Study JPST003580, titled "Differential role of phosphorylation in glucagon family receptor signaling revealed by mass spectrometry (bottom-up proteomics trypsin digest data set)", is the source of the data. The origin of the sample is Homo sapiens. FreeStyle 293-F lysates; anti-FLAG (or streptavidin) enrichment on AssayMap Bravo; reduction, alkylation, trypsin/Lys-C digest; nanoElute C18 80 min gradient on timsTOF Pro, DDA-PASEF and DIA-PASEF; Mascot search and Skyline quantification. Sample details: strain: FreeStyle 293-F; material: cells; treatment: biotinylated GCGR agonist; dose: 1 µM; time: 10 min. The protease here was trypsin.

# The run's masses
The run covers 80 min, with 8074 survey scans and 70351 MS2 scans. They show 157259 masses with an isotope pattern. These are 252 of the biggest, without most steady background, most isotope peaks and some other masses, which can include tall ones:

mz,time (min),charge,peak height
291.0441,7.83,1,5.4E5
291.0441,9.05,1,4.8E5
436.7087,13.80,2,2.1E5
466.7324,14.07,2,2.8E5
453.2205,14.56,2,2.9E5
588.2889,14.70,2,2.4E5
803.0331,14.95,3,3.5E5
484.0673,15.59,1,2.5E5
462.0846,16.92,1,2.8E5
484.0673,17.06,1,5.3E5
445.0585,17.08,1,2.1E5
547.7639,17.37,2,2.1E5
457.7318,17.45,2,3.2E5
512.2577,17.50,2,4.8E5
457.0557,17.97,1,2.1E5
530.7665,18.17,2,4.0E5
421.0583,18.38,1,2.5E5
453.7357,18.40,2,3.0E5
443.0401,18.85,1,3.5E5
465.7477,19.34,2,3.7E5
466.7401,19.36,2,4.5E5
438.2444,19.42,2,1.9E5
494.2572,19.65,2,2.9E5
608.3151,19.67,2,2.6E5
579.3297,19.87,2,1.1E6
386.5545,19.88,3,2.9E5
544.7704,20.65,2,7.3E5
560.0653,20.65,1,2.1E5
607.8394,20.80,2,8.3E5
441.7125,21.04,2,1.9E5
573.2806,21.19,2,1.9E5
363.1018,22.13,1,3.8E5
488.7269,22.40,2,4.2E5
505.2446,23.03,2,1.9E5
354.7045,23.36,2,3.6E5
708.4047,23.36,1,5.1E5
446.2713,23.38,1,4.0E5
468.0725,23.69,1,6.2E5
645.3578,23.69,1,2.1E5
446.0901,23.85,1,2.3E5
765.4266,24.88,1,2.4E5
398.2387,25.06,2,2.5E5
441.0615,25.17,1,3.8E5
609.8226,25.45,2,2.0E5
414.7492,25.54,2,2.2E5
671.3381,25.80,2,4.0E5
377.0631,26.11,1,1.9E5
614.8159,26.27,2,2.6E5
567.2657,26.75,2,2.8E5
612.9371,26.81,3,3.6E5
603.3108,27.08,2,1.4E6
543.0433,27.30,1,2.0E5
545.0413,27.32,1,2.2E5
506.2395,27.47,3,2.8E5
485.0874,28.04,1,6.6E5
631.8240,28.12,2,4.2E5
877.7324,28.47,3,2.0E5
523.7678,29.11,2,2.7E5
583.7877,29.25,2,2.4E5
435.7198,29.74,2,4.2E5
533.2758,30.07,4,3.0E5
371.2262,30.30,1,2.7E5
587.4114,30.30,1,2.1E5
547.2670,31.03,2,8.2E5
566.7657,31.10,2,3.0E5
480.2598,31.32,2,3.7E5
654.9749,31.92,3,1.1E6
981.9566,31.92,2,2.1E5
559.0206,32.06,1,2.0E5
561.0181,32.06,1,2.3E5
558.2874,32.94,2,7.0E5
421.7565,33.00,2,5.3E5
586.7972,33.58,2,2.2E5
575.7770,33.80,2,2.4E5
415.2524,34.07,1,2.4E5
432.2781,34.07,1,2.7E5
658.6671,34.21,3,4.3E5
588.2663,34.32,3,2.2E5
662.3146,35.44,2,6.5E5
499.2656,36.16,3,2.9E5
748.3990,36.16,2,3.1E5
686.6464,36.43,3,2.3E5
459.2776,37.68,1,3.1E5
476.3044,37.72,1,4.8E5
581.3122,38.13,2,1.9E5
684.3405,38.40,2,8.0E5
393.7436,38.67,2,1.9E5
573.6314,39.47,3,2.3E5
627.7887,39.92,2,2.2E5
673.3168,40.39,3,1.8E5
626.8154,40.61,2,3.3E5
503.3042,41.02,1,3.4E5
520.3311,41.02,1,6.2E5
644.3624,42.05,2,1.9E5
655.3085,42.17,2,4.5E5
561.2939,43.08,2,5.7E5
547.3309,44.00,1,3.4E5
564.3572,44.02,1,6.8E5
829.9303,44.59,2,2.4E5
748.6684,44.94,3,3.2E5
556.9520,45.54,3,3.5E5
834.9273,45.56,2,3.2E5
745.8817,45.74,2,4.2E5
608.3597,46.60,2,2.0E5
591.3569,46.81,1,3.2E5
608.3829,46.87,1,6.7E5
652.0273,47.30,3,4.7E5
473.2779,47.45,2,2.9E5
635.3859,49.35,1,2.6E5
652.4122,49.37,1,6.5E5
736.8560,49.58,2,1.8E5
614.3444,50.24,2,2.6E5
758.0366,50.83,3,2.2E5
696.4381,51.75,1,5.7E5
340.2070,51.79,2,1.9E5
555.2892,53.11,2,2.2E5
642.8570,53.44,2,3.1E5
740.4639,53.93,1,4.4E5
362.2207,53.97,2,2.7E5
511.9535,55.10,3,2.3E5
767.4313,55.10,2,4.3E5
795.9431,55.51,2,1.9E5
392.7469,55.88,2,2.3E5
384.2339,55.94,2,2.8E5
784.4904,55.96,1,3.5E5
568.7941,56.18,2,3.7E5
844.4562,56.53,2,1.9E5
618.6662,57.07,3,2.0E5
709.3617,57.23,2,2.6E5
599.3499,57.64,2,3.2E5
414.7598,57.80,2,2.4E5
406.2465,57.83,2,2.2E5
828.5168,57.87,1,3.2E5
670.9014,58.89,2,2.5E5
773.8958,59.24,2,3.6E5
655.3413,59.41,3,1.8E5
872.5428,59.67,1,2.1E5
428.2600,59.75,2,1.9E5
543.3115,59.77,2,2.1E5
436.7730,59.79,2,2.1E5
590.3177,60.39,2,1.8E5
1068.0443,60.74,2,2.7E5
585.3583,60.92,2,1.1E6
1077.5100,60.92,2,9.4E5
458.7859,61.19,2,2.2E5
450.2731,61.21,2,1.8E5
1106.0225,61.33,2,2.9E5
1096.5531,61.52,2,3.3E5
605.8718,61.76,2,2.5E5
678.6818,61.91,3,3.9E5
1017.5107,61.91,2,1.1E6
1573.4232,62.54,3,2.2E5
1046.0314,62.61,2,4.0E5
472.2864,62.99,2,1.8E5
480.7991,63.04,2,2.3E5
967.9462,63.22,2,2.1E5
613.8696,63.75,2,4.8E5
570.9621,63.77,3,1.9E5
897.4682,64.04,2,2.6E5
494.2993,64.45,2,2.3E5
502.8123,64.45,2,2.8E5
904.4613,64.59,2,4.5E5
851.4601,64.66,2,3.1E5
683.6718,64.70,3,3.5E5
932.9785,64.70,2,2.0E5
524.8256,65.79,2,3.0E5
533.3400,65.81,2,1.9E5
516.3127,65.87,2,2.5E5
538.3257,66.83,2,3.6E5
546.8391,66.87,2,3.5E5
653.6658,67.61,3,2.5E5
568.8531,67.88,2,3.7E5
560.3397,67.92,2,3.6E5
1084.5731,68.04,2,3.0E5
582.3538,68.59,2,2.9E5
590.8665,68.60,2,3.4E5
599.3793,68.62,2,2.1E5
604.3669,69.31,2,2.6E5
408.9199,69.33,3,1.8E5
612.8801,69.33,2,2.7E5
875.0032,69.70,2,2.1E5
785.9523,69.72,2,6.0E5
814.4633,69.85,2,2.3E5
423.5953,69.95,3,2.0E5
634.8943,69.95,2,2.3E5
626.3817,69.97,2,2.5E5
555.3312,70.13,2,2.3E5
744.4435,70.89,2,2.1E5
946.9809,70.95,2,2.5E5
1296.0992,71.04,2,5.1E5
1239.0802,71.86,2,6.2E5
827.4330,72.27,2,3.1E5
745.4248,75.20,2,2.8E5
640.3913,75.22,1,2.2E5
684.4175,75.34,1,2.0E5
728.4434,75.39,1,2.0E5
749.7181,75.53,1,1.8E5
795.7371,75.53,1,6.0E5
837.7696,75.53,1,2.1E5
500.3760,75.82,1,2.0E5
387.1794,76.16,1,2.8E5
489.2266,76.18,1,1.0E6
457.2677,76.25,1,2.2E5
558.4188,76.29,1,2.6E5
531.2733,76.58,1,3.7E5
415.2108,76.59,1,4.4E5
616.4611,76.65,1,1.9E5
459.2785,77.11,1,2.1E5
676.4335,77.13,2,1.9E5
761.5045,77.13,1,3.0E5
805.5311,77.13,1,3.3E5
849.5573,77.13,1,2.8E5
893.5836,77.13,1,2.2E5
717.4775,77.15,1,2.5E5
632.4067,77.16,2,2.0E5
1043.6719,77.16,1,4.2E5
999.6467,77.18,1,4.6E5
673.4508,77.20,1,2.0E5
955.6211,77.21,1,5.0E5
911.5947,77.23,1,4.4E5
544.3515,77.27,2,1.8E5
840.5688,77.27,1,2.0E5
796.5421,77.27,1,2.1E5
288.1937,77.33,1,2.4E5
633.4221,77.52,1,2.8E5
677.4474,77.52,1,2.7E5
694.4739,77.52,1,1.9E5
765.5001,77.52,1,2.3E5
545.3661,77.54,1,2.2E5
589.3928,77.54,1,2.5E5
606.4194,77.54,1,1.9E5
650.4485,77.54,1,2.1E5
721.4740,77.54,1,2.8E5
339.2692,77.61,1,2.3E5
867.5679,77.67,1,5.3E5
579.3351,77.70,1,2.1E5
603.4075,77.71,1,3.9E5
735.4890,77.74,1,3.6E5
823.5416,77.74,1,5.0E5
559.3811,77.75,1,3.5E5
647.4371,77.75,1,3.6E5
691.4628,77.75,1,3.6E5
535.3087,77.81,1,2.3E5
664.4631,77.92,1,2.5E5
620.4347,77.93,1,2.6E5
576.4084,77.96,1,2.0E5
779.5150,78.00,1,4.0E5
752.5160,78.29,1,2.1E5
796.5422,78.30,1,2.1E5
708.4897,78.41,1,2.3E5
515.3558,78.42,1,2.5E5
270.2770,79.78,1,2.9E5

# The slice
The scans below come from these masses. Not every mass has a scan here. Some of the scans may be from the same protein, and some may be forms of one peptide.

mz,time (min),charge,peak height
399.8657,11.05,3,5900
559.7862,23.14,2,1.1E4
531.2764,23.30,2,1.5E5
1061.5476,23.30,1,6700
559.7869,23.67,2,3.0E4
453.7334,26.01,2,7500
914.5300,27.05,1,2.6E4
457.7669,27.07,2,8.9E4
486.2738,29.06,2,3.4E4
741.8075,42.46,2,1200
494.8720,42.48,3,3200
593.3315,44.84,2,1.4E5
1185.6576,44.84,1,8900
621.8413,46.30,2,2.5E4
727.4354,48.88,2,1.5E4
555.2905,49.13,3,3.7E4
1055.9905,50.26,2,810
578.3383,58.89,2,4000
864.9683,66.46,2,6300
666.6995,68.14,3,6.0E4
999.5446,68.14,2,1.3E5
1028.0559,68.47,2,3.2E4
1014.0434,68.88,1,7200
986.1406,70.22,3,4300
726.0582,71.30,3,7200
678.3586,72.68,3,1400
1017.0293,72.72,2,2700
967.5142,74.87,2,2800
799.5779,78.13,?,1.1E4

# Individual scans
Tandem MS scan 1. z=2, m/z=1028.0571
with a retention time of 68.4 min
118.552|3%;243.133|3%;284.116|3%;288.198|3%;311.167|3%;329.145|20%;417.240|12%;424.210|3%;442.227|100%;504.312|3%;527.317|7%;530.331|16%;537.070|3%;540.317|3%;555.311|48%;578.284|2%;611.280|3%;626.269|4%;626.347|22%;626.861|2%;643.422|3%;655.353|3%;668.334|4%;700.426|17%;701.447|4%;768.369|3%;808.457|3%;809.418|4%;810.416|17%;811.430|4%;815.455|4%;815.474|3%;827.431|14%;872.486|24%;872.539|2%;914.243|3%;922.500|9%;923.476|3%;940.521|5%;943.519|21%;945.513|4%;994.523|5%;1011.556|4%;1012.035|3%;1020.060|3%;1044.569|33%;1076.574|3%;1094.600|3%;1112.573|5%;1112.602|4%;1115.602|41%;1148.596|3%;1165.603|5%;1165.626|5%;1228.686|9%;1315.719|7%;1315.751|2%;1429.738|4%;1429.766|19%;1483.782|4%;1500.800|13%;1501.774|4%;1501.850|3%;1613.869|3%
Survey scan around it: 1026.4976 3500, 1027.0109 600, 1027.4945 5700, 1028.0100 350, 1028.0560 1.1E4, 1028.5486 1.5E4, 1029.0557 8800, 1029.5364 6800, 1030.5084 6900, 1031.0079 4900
Fragment matches: {"b4": 442.227, "b5": 555.311, "y11": 1115.602, "y10": 1044.569, "y8": 872.486, "b6": 626.347, "y9": 943.519, "b3": 329.145, "y14": 1429.766, "y6": 700.426, "y4": 530.331, "b8": 827.431, "y15": 1500.800, "y3": 417.240, "b9-18": 922.500, "y12": 1228.686, "y13": 1315.719, "a5": 527.317, "b9": 940.521, "b12-18": 1165.626, "b10-17": 994.523, "b10": 1011.556, "y15-17": 1483.782, "b8-18": 809.418, "y7": 815.455, "b11": 1112.602, "b9-17": 923.476, "b11-18": 1094.600, "y16": 1613.869, "y2": 288.198, "int. EL": 243.133, "y5": 643.422}
Best candidate: [+57.0215]-AAELIANSLATAGDGLIELR
Estimated probability: 70%
Source protein: Prohibitin 1 (PHB1, P35232), if the peptide is right

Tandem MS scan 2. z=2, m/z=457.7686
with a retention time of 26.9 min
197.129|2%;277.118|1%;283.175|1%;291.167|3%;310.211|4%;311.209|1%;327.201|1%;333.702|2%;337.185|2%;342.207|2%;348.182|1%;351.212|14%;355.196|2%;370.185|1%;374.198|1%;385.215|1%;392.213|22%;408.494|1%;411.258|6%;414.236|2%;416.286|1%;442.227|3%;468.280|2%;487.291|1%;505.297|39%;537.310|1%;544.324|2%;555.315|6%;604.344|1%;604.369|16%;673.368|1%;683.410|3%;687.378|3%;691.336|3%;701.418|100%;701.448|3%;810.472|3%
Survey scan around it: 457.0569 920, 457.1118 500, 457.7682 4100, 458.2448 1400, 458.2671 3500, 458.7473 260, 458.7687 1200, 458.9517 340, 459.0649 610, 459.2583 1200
Fragment matches: {"y7": 701.418, "y5": 505.297, "y4": 392.213, "y6": 604.369, "y7^2+": 351.212, "int. PVIT": 411.258, "int. PVITGS": 555.315, "int. PVI": 310.211, "y7-18": 683.410, "y3": 291.167, "int. PVITG": 468.280, "y7-18^2+": 342.207, "int. VP": 197.129, "y5-18": 487.291, "y4-18": 374.198, "a3": 283.175}
Best candidate: NVPVITGSK
Estimated probability: 99%
Source protein: Prohibitin 1 (PHB1, P35232)

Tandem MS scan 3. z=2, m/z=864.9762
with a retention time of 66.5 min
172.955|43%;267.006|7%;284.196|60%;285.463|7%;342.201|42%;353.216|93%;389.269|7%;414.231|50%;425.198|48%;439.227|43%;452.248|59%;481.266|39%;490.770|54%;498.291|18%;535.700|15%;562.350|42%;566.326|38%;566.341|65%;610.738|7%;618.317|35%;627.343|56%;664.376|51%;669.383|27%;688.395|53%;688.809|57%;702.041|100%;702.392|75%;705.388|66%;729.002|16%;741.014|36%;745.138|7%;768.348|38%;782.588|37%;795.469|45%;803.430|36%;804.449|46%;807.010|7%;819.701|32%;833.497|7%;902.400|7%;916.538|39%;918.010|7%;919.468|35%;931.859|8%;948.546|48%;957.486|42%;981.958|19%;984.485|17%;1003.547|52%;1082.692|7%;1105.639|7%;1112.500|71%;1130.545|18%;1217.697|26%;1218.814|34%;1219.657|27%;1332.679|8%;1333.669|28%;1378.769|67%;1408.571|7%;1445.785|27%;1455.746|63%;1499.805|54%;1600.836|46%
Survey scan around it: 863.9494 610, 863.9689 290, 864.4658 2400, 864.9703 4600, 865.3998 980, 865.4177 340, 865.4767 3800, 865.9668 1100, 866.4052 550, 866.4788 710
Fragment matches: {"y6": 702.392, "b13": 1378.769, "b3": 284.196, "y4": 452.248, "b6": 627.343, "y9": 1003.547, "int. SLTH": 439.227, "int. ILD": 342.201, "y8": 916.538, "y7": 803.430, "y13": 1445.785, "y12": 1332.679}
Best candidate: GLILDDVSLTHLTFGK
Estimated probability: 99%
Source protein: Prohibitin 1 (PHB1, P35232)

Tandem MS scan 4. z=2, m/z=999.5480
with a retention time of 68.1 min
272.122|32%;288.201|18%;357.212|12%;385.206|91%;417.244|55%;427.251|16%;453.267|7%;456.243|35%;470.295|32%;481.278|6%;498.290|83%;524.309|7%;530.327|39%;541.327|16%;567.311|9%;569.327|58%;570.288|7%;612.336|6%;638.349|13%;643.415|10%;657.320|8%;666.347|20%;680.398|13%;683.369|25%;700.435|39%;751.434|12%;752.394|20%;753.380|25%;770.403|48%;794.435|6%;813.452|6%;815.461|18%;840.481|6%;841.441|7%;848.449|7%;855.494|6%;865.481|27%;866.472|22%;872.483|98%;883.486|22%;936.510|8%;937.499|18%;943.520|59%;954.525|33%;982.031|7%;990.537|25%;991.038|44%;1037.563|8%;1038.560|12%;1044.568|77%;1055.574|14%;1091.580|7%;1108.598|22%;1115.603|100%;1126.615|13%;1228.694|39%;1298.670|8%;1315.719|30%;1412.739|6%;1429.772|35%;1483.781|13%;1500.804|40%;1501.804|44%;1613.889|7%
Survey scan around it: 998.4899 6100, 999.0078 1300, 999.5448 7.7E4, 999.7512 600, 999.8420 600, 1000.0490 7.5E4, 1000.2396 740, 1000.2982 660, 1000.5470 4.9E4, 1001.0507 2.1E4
Fragment matches: {"y11": 1115.603, "y8": 872.483, "b4": 385.206, "b5": 498.290, "y10": 1044.568, "y9": 943.520, "b6": 569.327, "y3": 417.244, "b8": 770.403, "y15 13C": 1501.804, "parent-17^2+": 991.038, "y15": 1500.804, "y4": 530.327, "y12": 1228.694, "y6": 700.435, "y14": 1429.772, "b10": 954.525, "b3": 272.122, "a5": 470.295, "y13": 1315.719, "b9-18": 865.481, "b8-17": 753.380, "b7": 683.369, "parent-18^2+": 990.537, "b9": 883.486, "b12-18": 1108.598, "b9-17": 866.472, "b7-17": 666.347, "b8-18": 752.394, "y2": 288.201, "y7": 815.461, "b10-17": 937.499, "b11": 1055.574, "b12": 1126.615, "y15-17": 1483.781, "a4": 357.212, "b11-17": 1038.560, "y5": 643.415, "b14": 1298.670, "b10-18": 936.510, "b11-18": 1037.563, "y16": 1613.889, "y14-17": 1412.739, "a9": 855.494}
Best candidate: AAELIANSLATAGDGLIELR
Estimated probability: 99%
Source protein: Prohibitin 1 (PHB1, P35232)

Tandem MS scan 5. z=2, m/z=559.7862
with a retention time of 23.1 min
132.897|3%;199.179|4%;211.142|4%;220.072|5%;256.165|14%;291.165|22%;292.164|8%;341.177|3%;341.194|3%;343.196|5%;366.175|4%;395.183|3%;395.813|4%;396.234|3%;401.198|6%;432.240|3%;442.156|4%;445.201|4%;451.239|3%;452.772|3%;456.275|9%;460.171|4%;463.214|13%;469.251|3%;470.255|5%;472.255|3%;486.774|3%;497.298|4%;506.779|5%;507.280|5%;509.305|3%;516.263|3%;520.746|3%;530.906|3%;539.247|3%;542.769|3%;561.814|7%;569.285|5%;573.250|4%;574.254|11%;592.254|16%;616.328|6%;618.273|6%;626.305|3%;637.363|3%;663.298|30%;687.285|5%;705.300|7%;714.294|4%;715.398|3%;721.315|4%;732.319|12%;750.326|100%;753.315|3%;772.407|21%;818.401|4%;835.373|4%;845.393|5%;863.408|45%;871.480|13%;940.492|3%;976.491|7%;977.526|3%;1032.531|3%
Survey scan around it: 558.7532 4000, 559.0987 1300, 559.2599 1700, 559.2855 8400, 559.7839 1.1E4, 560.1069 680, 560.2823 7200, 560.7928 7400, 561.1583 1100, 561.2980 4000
Fragment matches: {"y7": 750.326, "y8": 863.408, "y6": 663.298, "y2": 291.165, "y5": 592.254, "b3": 256.165, "y4": 463.214, "y7-18": 732.319, "b5": 456.275, "y9": 976.491, "y8-18": 845.393, "y4-18": 445.201, "b6-18": 509.305}
Best candidate: AAIISAEGDSK[+57.0215]
Estimated probability: 35%
Close rivals: AAIISAEGD[+57.0215]SK (confidence 10%)
Localization is not certain.
Source protein: Prohibitin 1 (PHB1, P35232), if the peptide is right

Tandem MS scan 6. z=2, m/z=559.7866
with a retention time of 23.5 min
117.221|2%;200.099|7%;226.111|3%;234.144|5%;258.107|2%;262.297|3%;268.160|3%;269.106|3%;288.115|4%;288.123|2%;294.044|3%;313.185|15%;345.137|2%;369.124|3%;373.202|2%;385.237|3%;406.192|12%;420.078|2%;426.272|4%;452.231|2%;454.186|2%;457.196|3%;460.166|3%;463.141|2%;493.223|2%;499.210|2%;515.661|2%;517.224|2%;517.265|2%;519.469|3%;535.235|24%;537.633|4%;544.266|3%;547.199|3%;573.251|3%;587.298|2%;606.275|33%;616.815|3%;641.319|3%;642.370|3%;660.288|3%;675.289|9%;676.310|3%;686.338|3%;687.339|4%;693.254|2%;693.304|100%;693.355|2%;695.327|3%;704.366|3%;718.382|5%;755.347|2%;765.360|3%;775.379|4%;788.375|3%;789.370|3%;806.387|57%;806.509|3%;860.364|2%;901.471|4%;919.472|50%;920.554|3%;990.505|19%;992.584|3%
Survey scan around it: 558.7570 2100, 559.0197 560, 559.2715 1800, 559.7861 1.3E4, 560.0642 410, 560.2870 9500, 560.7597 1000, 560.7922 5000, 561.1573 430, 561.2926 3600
Fragment matches: {"y7": 693.304, "y8": 806.387, "y9": 919.472, "y6": 606.275, "y5": 535.235, "y10": 990.505, "b3": 313.185, "y4": 406.192, "y7-18": 675.289, "y2": 234.144, "b4": 426.272, "y8-18": 788.375, "int. AEG": 258.107, "y5-18": 517.224}
Best candidate: [+57.0215]-AAIISAEGDSK
Estimated probability: 85%
Source protein: Prohibitin 1 (PHB1, P35232)

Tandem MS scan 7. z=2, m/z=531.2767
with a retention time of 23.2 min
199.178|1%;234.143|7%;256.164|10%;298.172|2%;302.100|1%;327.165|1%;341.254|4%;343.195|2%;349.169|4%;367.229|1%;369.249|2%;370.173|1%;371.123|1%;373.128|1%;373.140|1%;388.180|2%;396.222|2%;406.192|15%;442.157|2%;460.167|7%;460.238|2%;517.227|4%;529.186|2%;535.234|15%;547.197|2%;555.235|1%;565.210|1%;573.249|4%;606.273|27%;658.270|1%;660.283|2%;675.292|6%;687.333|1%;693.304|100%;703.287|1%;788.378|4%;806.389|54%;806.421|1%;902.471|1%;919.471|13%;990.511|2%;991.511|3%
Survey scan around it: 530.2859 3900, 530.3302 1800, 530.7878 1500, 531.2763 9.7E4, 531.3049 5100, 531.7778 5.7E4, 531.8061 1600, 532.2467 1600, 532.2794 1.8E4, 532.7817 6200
Compared with scan 6, the neutral mass is about 57.02 Da lighter. The peaks in common include scan 6's y2, y4, y5, y6, y7, y8, y9 and y10. Shifted by that mass: that scan's b3 to 256.164, b4 to 369.249.
Fragment matches: {"y7": 693.304, "y8": 806.389, "y6": 606.273, "y5": 535.234, "y4": 406.192, "y9": 919.471, "b3": 256.164, "y2": 234.143, "y7-18": 675.292, "y5-18": 517.227, "y8-18": 788.378, "a4": 341.254, "y3": 349.169, "y10 13C": 991.511, "y10": 990.511, "b4": 369.249, "y4-18": 388.180, "y9^2+": 460.238, "int. EGD": 302.100}
Best candidate: AAIISAEGDSK
Estimated probability: 99%
Source protein: Prohibitin 1 (PHB1, P35232)

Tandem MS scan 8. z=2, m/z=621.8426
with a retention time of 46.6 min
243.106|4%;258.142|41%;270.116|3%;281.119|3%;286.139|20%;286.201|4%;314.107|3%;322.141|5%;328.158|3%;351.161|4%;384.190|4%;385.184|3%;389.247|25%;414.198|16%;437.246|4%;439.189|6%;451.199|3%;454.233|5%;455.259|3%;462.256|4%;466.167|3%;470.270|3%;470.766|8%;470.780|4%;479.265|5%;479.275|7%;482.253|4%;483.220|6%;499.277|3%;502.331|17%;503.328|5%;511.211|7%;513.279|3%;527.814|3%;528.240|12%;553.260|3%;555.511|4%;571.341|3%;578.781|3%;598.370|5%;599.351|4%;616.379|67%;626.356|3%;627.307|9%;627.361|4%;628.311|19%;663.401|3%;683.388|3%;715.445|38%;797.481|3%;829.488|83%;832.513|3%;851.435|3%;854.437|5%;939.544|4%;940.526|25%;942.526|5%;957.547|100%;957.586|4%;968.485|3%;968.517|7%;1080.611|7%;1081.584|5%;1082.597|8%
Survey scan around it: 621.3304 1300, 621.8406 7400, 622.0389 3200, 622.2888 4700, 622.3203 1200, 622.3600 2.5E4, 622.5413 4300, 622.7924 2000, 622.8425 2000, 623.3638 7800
Fragment matches: {"y8": 957.547, "y7": 829.488, "y5": 616.379, "a2": 258.142, "y6": 715.445, "y8-17": 940.526, "y3": 389.247, "b2": 286.139, "y4": 502.331, "b3": 414.198, "b4": 528.240, "b5": 627.307, "y8-17^2+": 470.766, "y8^2+": 479.275, "b4-17": 511.211, "y5-18": 598.370, "b7": 854.437, "y8-18": 939.544, "y5-17": 599.351, "y8-18^2+": 470.270, "int. LQNV": 455.259}
Best candidate: [+57.0215]-DLQNVNITLR
Estimated probability: 65%
Close rivals: D[+57.0215]LQNVNITLR (confidence 5%)
Localization is not certain.
Source protein: Prohibitin 1 (PHB1, P35232), if the peptide is right

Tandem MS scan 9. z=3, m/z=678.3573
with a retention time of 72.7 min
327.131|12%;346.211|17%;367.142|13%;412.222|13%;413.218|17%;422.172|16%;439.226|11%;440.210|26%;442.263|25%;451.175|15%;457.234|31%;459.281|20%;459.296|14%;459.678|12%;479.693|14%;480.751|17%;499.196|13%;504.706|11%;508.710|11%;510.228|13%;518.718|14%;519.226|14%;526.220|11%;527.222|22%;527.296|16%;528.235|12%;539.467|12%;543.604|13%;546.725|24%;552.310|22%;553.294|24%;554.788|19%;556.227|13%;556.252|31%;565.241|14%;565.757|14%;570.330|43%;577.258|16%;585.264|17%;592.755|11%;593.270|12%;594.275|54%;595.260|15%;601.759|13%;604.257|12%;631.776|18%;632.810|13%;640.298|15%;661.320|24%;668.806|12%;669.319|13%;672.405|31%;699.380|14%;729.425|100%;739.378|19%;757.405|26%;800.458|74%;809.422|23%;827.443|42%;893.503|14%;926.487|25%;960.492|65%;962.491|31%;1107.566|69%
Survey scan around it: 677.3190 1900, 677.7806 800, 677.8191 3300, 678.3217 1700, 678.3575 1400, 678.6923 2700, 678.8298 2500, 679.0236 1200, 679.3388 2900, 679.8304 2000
Fragment matches: {"y7": 729.425, "y8": 800.458, "y10": 1107.566, "y9": 960.492, "b5": 570.330, "b7": 827.443, "b4": 457.234, "y6": 672.405, "b4-17": 440.210, "y4-17": 442.263, "b5-17": 553.294, "b7-18": 809.422, "b5-18": 552.310, "b6-17": 739.378, "y3": 346.211, "y9^2+": 480.751, "int. NIIW": 527.296, "y4": 459.296, "b3-17": 327.131, "b4-18": 439.226}
Best candidate: QTNIIWAVFC[+57.0215]AGNVIAQK
Estimated probability: 99%
Source protein: Dol-P-Glc:Glc(2)Man(9)GlcNAc(2)-PP-Dol alpha-1,2-glucosyltransferase (ALG10, Q5BKT4) (or a close relative)

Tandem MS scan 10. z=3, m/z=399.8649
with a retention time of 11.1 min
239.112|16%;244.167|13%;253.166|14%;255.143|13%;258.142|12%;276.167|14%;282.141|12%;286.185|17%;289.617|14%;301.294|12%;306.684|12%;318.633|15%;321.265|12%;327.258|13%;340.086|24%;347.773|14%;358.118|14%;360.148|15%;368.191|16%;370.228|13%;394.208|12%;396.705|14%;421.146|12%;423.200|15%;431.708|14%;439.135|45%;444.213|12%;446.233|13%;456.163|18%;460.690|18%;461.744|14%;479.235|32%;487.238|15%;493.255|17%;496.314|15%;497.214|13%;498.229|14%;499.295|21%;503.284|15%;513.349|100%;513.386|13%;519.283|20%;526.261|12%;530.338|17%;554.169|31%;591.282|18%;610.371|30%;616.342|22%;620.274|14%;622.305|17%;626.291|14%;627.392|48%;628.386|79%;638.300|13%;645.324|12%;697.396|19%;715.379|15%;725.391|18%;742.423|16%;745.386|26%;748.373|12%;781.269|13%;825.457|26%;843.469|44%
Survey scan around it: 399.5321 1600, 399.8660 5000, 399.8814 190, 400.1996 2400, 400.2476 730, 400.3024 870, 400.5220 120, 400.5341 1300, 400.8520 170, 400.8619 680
Fragment matches: {"y4": 513.349, "y5": 627.392, "y7": 843.469, "b5-17": 554.169, "y5-17": 610.371, "y7-18": 825.457, "y9^2+": 519.283, "b4": 456.163, "y6-17": 725.391, "y6": 742.423, "y2": 244.167}
Best candidate: C[+57.0215]GHTN[+0.9840]NLRPK
Estimated probability: 80%
Close rivals: C[+57.0215]GHTNN[+0.9840]LRPK (confidence 20%)
Localization is not certain.
Source protein: Ubiquitin-ribosomal protein eL40 fusion protein (UBA52, P62987)

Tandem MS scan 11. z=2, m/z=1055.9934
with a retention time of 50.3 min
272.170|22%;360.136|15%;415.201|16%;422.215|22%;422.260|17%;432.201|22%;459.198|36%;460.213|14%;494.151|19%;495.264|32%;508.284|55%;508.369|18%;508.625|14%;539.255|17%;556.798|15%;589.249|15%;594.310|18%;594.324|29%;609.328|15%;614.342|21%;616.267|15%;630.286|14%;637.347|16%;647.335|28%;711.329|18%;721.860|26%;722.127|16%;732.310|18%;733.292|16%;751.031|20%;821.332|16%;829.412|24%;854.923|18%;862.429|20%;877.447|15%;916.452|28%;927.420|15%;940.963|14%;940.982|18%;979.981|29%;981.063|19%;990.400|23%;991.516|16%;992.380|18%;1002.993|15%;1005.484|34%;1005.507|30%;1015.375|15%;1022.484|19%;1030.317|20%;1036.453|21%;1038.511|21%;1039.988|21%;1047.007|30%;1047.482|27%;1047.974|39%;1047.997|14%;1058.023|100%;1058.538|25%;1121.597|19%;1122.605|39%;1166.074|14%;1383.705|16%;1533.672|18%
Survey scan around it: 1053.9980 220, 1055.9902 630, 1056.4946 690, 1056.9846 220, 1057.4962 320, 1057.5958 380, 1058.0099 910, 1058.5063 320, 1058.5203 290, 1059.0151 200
Fragment matches: {"y4": 508.284, "b4": 459.198, "parent-17^2+": 1047.482, "b9": 990.400, "y10": 1121.597, "b7": 732.310, "b3": 360.136, "y5": 609.328}
Best candidate: AC[+57.0215]QVGSEEEPSSQLTSVFR
Estimated probability: 90%
Source protein: Protein MMS22-like (MMS22L, Q6ZRQ5)

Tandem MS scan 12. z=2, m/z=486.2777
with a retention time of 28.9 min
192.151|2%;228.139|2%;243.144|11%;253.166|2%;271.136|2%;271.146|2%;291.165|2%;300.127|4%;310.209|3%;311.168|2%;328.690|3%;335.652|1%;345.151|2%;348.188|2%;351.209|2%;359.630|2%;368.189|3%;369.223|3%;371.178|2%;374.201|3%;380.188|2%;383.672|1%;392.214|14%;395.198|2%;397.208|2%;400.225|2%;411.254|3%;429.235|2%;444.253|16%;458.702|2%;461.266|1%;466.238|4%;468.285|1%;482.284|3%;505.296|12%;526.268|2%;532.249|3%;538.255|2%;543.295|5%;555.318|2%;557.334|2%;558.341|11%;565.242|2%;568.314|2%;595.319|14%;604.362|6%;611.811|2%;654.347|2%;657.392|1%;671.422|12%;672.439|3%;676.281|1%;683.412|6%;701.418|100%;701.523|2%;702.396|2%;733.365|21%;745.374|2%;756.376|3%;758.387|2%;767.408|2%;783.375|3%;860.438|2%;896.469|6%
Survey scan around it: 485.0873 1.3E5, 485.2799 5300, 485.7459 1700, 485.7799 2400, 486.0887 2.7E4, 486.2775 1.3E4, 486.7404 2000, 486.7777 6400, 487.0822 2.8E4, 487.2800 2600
Compared with scan 2, this peptide measures about 57.02 Da heavier. Recurring here: scan 2's y3, y4, y5, y6, y7 and y7^2+.
Fragment matches: {"y7": 701.418, "y4": 392.214, "y5": 505.296, "a2": 243.144, "y7-18": 683.412, "y6": 604.362, "int. PVI": 310.209, "y4-18": 374.201, "int. PVIT": 411.254, "b3": 368.189, "y3": 291.165, "b2": 271.136, "y7^2+": 351.209}
Best candidate: [+57.0215]-NVPVITGSK
Estimated probability: 70%
Source protein: Prohibitin 1 (PHB1, P35232), if the peptide is right

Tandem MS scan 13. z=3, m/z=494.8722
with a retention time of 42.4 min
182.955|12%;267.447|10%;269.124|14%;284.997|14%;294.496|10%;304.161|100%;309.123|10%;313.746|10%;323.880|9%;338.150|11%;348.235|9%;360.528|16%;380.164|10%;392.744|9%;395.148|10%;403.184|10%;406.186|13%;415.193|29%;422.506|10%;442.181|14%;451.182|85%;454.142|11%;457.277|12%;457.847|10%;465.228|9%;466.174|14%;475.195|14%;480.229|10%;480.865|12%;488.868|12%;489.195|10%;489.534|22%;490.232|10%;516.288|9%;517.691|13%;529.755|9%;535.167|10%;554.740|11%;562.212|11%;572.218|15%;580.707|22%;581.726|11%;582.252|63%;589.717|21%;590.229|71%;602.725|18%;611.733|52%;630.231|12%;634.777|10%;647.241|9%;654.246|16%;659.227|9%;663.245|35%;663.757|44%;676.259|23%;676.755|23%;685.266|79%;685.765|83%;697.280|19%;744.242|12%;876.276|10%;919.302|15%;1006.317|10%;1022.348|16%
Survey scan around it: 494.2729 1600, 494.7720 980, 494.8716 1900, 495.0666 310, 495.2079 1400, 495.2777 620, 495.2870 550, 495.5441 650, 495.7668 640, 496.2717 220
Fragment matches: {"y2": 304.161, "y11^2+ 13C": 685.765, "y11^2+": 685.266, "y4": 582.252, "y10^2+": 611.733, "y11-17^2+": 676.755, "y11-18^2+": 676.259, "y5": 697.280, "y10-18^2+": 602.725, "y8^2+": 517.691, "parent-18^3+": 488.868, "parent-17^3+": 489.195}
Best candidate: IFTSIGEDYDER, carrying a calcium ion in place of two protons (+37.947 Da) at an undetermined site
Estimated probability: 90%
Source protein: Prohibitin 1 (PHB1, P35232)

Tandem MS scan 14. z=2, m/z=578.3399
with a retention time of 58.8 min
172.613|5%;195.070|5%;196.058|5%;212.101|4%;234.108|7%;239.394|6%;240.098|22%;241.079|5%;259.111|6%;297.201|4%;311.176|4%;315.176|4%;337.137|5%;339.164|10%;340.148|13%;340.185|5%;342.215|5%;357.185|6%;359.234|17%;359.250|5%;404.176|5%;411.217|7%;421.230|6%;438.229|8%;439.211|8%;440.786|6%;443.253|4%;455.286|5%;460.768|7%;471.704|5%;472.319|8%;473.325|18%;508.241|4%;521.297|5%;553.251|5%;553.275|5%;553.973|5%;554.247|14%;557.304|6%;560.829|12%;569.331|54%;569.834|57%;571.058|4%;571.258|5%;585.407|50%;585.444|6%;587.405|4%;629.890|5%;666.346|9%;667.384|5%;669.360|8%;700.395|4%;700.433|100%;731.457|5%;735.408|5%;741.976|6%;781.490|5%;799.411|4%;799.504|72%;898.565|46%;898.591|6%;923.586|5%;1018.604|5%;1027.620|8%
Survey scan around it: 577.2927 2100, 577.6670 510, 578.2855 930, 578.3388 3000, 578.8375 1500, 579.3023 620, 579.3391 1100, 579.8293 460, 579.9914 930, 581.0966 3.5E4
Fragment matches: {"y6": 700.433, "y7": 799.504, "parent-17^2+": 569.834, "parent-18^2+": 569.331, "y5": 585.407, "y8": 898.565, "b2-18": 240.098, "y3": 359.234, "b5-17": 554.247, "b3-17": 340.148, "b3-18": 339.164, "b6-18": 666.346, "y9": 1027.620, "b4-17": 439.211, "b4-18": 438.229, "y4": 472.319, "y8-18^2+": 440.786, "y7-18": 781.490, "b5-18": 553.251, "b2-17": 241.079, "int. DLLL": 455.286, "y3-17": 342.215}
Best candidate: QEVVDLLLAR
Estimated probability: 99%
Source protein: Ankyrin repeat and KH domain-containing protein 1 (ANKHD1, Q8IWZ3)

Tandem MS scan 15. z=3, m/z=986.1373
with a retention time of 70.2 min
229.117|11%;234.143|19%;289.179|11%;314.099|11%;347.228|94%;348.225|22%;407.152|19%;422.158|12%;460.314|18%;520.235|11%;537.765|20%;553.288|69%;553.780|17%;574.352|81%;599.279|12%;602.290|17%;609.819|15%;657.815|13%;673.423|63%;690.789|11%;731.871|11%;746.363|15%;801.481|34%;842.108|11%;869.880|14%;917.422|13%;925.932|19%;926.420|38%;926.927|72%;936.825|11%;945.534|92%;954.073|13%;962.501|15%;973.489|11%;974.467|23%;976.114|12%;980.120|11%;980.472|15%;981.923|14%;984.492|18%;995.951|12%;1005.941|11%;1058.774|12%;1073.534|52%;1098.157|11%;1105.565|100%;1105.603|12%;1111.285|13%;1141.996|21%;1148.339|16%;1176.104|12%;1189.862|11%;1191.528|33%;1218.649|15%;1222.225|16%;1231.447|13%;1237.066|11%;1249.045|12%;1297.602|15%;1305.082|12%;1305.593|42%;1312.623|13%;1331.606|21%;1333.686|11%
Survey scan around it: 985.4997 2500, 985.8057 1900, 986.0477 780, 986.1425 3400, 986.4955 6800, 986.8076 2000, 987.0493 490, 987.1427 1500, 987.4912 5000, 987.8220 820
Fragment matches: {"y10": 1105.565, "y3": 347.228, "y9": 945.534, "y5": 574.352, "b16^2+ 13C": 926.927, "y10^2+": 553.288, "y6": 673.423, "b10": 1073.534, "b23^2+": 1305.593, "b16^2+": 926.420, "y7": 801.481, "b9": 974.467, "b12": 1331.606, "y2": 234.143, "y4": 460.314, "parent-17^3+": 980.472, "y11^2+": 609.819, "y11": 1218.649, "b15^2+": 869.880, "b16-18^2+": 917.422, "int. EEY": 422.158, "b6": 599.279, "b22^2+": 1249.045, "parent-18^3+": 980.120, "y12": 1333.686, "y13^2+": 731.871, "int. DL": 229.117}
Best candidate: HSSSTVFDLVEEYEN[+0.9840]IC[+57.0215]GSQVNILSK
Estimated probability: 60%
Close rivals: HSSSTVFDLVEEYENIC[+57.0215]GSQVNILSK via the M+1 peak (confidence 35%)
The extra dalton could be deamidation or an isotope peak.
Source protein: Nuclear pore complex protein Nup107 (NUP107, P57740)

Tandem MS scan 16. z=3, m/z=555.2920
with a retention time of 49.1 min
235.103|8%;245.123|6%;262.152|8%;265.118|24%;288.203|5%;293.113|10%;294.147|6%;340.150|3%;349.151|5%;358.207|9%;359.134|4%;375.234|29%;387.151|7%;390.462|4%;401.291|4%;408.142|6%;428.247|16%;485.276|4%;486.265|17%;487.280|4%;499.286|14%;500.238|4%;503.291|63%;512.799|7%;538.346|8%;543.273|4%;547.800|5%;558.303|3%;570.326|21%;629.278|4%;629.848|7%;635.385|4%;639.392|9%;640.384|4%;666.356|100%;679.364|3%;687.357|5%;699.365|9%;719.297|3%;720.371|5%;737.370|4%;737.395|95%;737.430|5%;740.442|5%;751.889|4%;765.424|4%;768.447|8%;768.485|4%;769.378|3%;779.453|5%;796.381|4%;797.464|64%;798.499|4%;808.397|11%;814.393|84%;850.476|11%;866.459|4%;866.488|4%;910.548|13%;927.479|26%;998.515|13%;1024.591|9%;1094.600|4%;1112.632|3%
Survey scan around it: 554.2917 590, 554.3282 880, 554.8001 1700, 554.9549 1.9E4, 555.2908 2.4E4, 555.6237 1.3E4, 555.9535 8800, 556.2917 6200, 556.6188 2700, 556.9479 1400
Fragment matches: {"y5": 666.356, "y6": 737.395, "b7": 814.393, "y4": 503.291, "y3": 375.234, "b8": 927.479, "b5": 570.326, "y4-17": 486.265, "b3": 428.247, "b4": 499.286, "b9": 998.515, "y7": 850.476, "y3-17": 358.207, "b6": 699.365, "y2": 262.152, "int. AAED": 387.151, "y2-17": 245.123, "y6-17": 720.371, "b7-18": 796.381, "y4-18": 485.276}
Best candidate: [+57.0215]-KLEAAEDIAYQLSR
Estimated probability: 55%
Close rivals: KLE[+57.0215]AAEDIAYQLSR (confidence 10%)
Localization is not certain.
Source protein: Prohibitin 1 (PHB1, P35232), if the peptide is right

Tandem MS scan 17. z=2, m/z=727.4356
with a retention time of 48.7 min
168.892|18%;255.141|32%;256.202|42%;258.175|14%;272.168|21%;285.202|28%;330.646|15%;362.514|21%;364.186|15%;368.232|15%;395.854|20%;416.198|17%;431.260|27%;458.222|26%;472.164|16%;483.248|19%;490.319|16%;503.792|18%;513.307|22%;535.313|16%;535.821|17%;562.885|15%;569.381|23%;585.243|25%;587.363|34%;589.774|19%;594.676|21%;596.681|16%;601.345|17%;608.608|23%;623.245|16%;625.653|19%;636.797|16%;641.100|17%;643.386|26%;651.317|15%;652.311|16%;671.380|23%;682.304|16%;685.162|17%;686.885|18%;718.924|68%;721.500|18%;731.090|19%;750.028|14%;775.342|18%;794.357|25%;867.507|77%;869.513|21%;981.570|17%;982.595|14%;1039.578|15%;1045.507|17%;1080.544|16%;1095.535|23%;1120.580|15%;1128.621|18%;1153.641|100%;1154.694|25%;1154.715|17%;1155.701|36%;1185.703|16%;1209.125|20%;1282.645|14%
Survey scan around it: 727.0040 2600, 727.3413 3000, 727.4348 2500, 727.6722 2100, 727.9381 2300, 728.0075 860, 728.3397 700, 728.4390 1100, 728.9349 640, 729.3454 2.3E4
Fragment matches: {"y10-17": 1153.641, "y8": 867.507, "parent-17^2+": 718.924, "a2": 256.202, "b4": 587.363, "y2-17": 255.141, "b3": 431.260, "y6": 671.380, "y4": 513.307, "y2": 272.168, "y9-17^2+": 503.792, "b9^2+": 535.313, "y3-17": 368.232}
Best candidate: [+57.0215]-ILFRPVASQLPR
Estimated probability: 55%
Source protein: Prohibitin 1 (PHB1, P35232), if the peptide is right

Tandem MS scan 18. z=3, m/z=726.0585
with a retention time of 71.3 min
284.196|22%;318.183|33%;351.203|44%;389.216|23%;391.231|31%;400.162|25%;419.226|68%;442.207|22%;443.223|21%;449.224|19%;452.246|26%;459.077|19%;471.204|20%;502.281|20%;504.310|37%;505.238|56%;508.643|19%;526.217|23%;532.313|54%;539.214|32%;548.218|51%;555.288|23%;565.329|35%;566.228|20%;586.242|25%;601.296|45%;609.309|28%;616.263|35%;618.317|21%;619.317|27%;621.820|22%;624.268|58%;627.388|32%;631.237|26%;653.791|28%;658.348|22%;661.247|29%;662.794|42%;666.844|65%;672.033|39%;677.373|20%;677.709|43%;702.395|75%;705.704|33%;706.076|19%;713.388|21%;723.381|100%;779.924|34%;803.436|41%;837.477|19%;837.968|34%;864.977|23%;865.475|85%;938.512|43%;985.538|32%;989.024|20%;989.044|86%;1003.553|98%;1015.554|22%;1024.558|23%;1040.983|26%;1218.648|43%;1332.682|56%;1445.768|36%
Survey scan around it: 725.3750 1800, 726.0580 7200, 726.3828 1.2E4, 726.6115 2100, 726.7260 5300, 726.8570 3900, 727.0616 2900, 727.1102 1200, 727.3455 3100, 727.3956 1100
Fragment matches: {"y13^2+": 723.381, "y9": 1003.553, "y18^2+": 989.044, "y6": 702.395, "int. TFGL": 419.226, "y12^2+": 666.844, "b5": 505.238, "y12": 1332.682, "y3": 351.203, "y17^2+": 938.512, "y7": 803.436, "y13": 1445.768, "y5": 565.329, "y14^2+": 779.924, "y9-18": 985.538, "y4": 452.246, "y16^2+": 864.977, "y19^2+": 1024.558, "int. GLI": 284.196, "y19-18^2+": 1015.554, "b6": 618.317, "b7-18": 713.388, "y9^2+": 502.281}
Best candidate: [+57.0215]-AATFGLILDDVSLTHLTFGK
Estimated probability: 50%
Source protein: Prohibitin 1 (PHB1, P35232), if the peptide is right

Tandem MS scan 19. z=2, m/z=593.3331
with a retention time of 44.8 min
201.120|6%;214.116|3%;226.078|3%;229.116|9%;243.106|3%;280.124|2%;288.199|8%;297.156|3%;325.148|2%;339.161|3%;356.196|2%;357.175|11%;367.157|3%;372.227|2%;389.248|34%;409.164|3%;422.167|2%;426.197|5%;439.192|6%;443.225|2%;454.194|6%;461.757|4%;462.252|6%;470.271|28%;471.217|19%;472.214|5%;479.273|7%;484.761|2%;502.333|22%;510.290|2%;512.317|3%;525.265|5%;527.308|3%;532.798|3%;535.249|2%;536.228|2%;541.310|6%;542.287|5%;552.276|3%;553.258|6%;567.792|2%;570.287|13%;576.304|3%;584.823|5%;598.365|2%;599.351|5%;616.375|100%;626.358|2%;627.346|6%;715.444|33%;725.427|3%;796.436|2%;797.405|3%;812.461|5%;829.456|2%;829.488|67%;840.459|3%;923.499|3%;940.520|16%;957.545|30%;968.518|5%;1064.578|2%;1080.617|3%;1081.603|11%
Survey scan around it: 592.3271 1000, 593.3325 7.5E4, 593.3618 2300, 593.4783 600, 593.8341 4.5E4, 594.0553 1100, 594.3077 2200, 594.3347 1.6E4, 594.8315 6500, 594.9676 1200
Fragment matches: {"y5": 616.375, "y7": 829.488, "y3": 389.248, "y6": 715.444, "y8": 957.545, "y8-18^2+": 470.271, "y4": 502.333, "b4": 471.217, "y8-17": 940.520, "b5": 570.287, "b3": 357.175, "b2": 229.116, "y2": 288.199, "y8^2+": 479.273, "b4-17": 454.194, "b5-17": 553.258, "a2": 201.120, "parent-17^2+": 584.823, "y7-17": 812.461, "y5-17": 599.351, "b3-18": 339.161, "int. QN": 243.106, "b5-18": 552.276, "y9-17^2+": 527.308, "b7": 797.405, "int. NV": 214.116, "a4": 443.225, "y3-17": 372.227, "y5-18": 598.365}
Best candidate: DLQNVNITLR
Estimated probability: 99%
Source protein: Prohibitin 1 (PHB1, P35232)

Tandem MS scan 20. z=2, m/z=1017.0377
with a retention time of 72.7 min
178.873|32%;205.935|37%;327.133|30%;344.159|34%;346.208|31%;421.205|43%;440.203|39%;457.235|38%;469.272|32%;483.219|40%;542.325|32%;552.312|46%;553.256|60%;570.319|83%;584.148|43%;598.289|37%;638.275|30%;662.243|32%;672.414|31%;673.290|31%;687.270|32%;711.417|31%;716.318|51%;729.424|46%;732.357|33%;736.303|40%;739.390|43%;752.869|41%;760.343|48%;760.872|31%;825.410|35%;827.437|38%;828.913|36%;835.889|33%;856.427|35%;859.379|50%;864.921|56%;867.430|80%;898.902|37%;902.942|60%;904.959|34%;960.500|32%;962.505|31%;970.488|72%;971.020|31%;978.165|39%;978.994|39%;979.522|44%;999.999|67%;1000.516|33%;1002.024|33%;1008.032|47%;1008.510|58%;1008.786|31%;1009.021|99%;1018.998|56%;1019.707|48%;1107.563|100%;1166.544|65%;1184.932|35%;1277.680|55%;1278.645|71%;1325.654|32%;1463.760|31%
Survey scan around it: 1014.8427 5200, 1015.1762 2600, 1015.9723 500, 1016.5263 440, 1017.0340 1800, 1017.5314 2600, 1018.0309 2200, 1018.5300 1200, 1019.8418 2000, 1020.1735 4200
Same neutral mass as scan 9, in a different charge state and at about the same time. The peaks in common include scan 9's b4, b5, b7, y3, y6, y7, y9 and y10.
Fragment matches: {"y10": 1107.563, "b5": 570.319, "parent-17^2+": 1008.510, "y12": 1277.680, "parent-18^2+": 1008.032, "b5-18": 552.312, "y7": 729.424, "b6-17": 739.390, "b7": 827.437, "b4": 457.235, "b3": 344.159, "y9": 960.500, "y3": 346.208, "y13": 1463.760, "y6": 672.414, "b3-17": 327.133}
Best candidate: QTNIIWAVFC[+57.0215]AGNVIAQK
Estimated probability: 98%
Source protein: Dol-P-Glc:Glc(2)Man(9)GlcNAc(2)-PP-Dol alpha-1,2-glucosyltransferase (ALG10, Q5BKT4) (or a close relative)

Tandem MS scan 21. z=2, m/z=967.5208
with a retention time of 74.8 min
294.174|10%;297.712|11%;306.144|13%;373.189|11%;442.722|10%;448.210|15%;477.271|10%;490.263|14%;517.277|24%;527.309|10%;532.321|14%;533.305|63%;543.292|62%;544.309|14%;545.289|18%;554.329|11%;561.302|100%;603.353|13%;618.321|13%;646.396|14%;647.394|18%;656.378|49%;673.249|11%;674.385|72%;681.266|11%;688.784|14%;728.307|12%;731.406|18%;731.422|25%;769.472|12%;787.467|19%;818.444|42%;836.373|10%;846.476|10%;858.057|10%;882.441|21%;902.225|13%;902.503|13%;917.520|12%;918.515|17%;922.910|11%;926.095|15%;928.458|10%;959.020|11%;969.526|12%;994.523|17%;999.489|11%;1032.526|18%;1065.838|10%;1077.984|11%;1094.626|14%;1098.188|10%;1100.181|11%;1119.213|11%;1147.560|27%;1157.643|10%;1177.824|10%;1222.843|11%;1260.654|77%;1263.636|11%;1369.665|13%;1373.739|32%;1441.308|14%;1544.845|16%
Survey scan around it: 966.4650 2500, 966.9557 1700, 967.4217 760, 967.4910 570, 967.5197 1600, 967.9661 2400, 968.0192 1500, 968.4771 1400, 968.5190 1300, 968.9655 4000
Fragment matches: {"b6": 561.302, "y11": 1260.654, "b7": 674.385, "a6": 533.305, "b6-18": 543.292, "b7-18": 656.378, "y7": 818.444, "y12": 1373.739, "y10": 1147.560, "y4": 517.277, "b8": 787.467, "y6": 731.406, "y9": 1032.526, "a7": 646.396, "int. TFG": 306.144, "b9": 902.503, "y5": 618.321, "b8-18": 769.472, "y8": 917.520, "b4-18": 373.189, "parent-17^2+": 959.020}
Best candidate: AATFGLILDDVSLTHLTF
Estimated probability: 99%
Source protein: Prohibitin 1 (PHB1, P35232)

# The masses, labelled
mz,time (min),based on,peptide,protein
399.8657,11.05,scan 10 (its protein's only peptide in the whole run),C[+57.0215]GHTN[+0.9840]NLRPK (site uncertain),UBA52 (rests on one peptide)
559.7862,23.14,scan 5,AAIISAEGDSK[+57.0215] (only a guess),"PHB1, if the peptide is right"
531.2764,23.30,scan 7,AAIISAEGDSK,PHB1
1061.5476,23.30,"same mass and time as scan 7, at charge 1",AAIISAEGDSK,PHB1
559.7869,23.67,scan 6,[+57.0215]-AAIISAEGDSK,PHB1
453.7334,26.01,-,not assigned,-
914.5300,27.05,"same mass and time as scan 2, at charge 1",NVPVITGSK,PHB1
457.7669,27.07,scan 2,NVPVITGSK,PHB1
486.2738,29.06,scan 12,[+57.0215]-NVPVITGSK (uncertain),"PHB1, if the peptide is right"
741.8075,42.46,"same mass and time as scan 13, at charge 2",IFTSIGEDYDER with a calcium ion in place of two protons (+37.947 Da); the site is not settled,PHB1
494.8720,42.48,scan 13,"IFTSIGEDYDER, carrying a calcium ion in place of two protons (+37.947 Da) at an undetermined site",PHB1
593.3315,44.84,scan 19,DLQNVNITLR,PHB1
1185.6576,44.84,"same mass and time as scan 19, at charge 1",DLQNVNITLR,PHB1
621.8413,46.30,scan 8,[+57.0215]-DLQNVNITLR (uncertain),"PHB1, if the peptide is right"
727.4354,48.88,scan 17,[+57.0215]-ILFRPVASQLPR (uncertain),"PHB1, if the peptide is right"
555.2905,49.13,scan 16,[+57.0215]-KLEAAEDIAYQLSR (uncertain),"PHB1, if the peptide is right"
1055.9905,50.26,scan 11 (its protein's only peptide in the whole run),AC[+57.0215]QVGSEEEPSSQLTSVFR,MMS22L (rests on one peptide)
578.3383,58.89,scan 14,QEVVDLLLAR,ANKHD1
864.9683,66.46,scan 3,GLILDDVSLTHLTFGK,PHB1
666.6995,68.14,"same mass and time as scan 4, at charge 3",AAELIANSLATAGDGLIELR,PHB1
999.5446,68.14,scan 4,AAELIANSLATAGDGLIELR,PHB1
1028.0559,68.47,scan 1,[+57.0215]-AAELIANSLATAGDGLIELR (uncertain),"PHB1, if the peptide is right"
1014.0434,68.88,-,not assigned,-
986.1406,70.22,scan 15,HSSSTVFDLVEEYEN[+0.9840]IC[+57.0215]GSQVNILSK (uncertain),NUP107
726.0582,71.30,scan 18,[+57.0215]-AATFGLILDDVSLTHLTFGK (only a guess),"PHB1, if the peptide is right"
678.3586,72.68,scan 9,QTNIIWAVFC[+57.0215]AGNVIAQK,ALG10 (or a close relative)
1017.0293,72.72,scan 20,QTNIIWAVFC[+57.0215]AGNVIAQK,ALG10 (or a close relative)
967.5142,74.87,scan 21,AATFGLILDDVSLTHLTF,PHB1
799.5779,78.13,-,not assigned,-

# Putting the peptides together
- Scans 2, 3, 4, 6, 7, 13, 19 and 21: 7 peptides of Prohibitin 1 (PHB1, P35232). These scans cover residues 75-93, 106-117, 158-177 and 209-239 of its 272 residues. Scans 1, 5, 8, 12, 16, 17 and 18 may belong here too.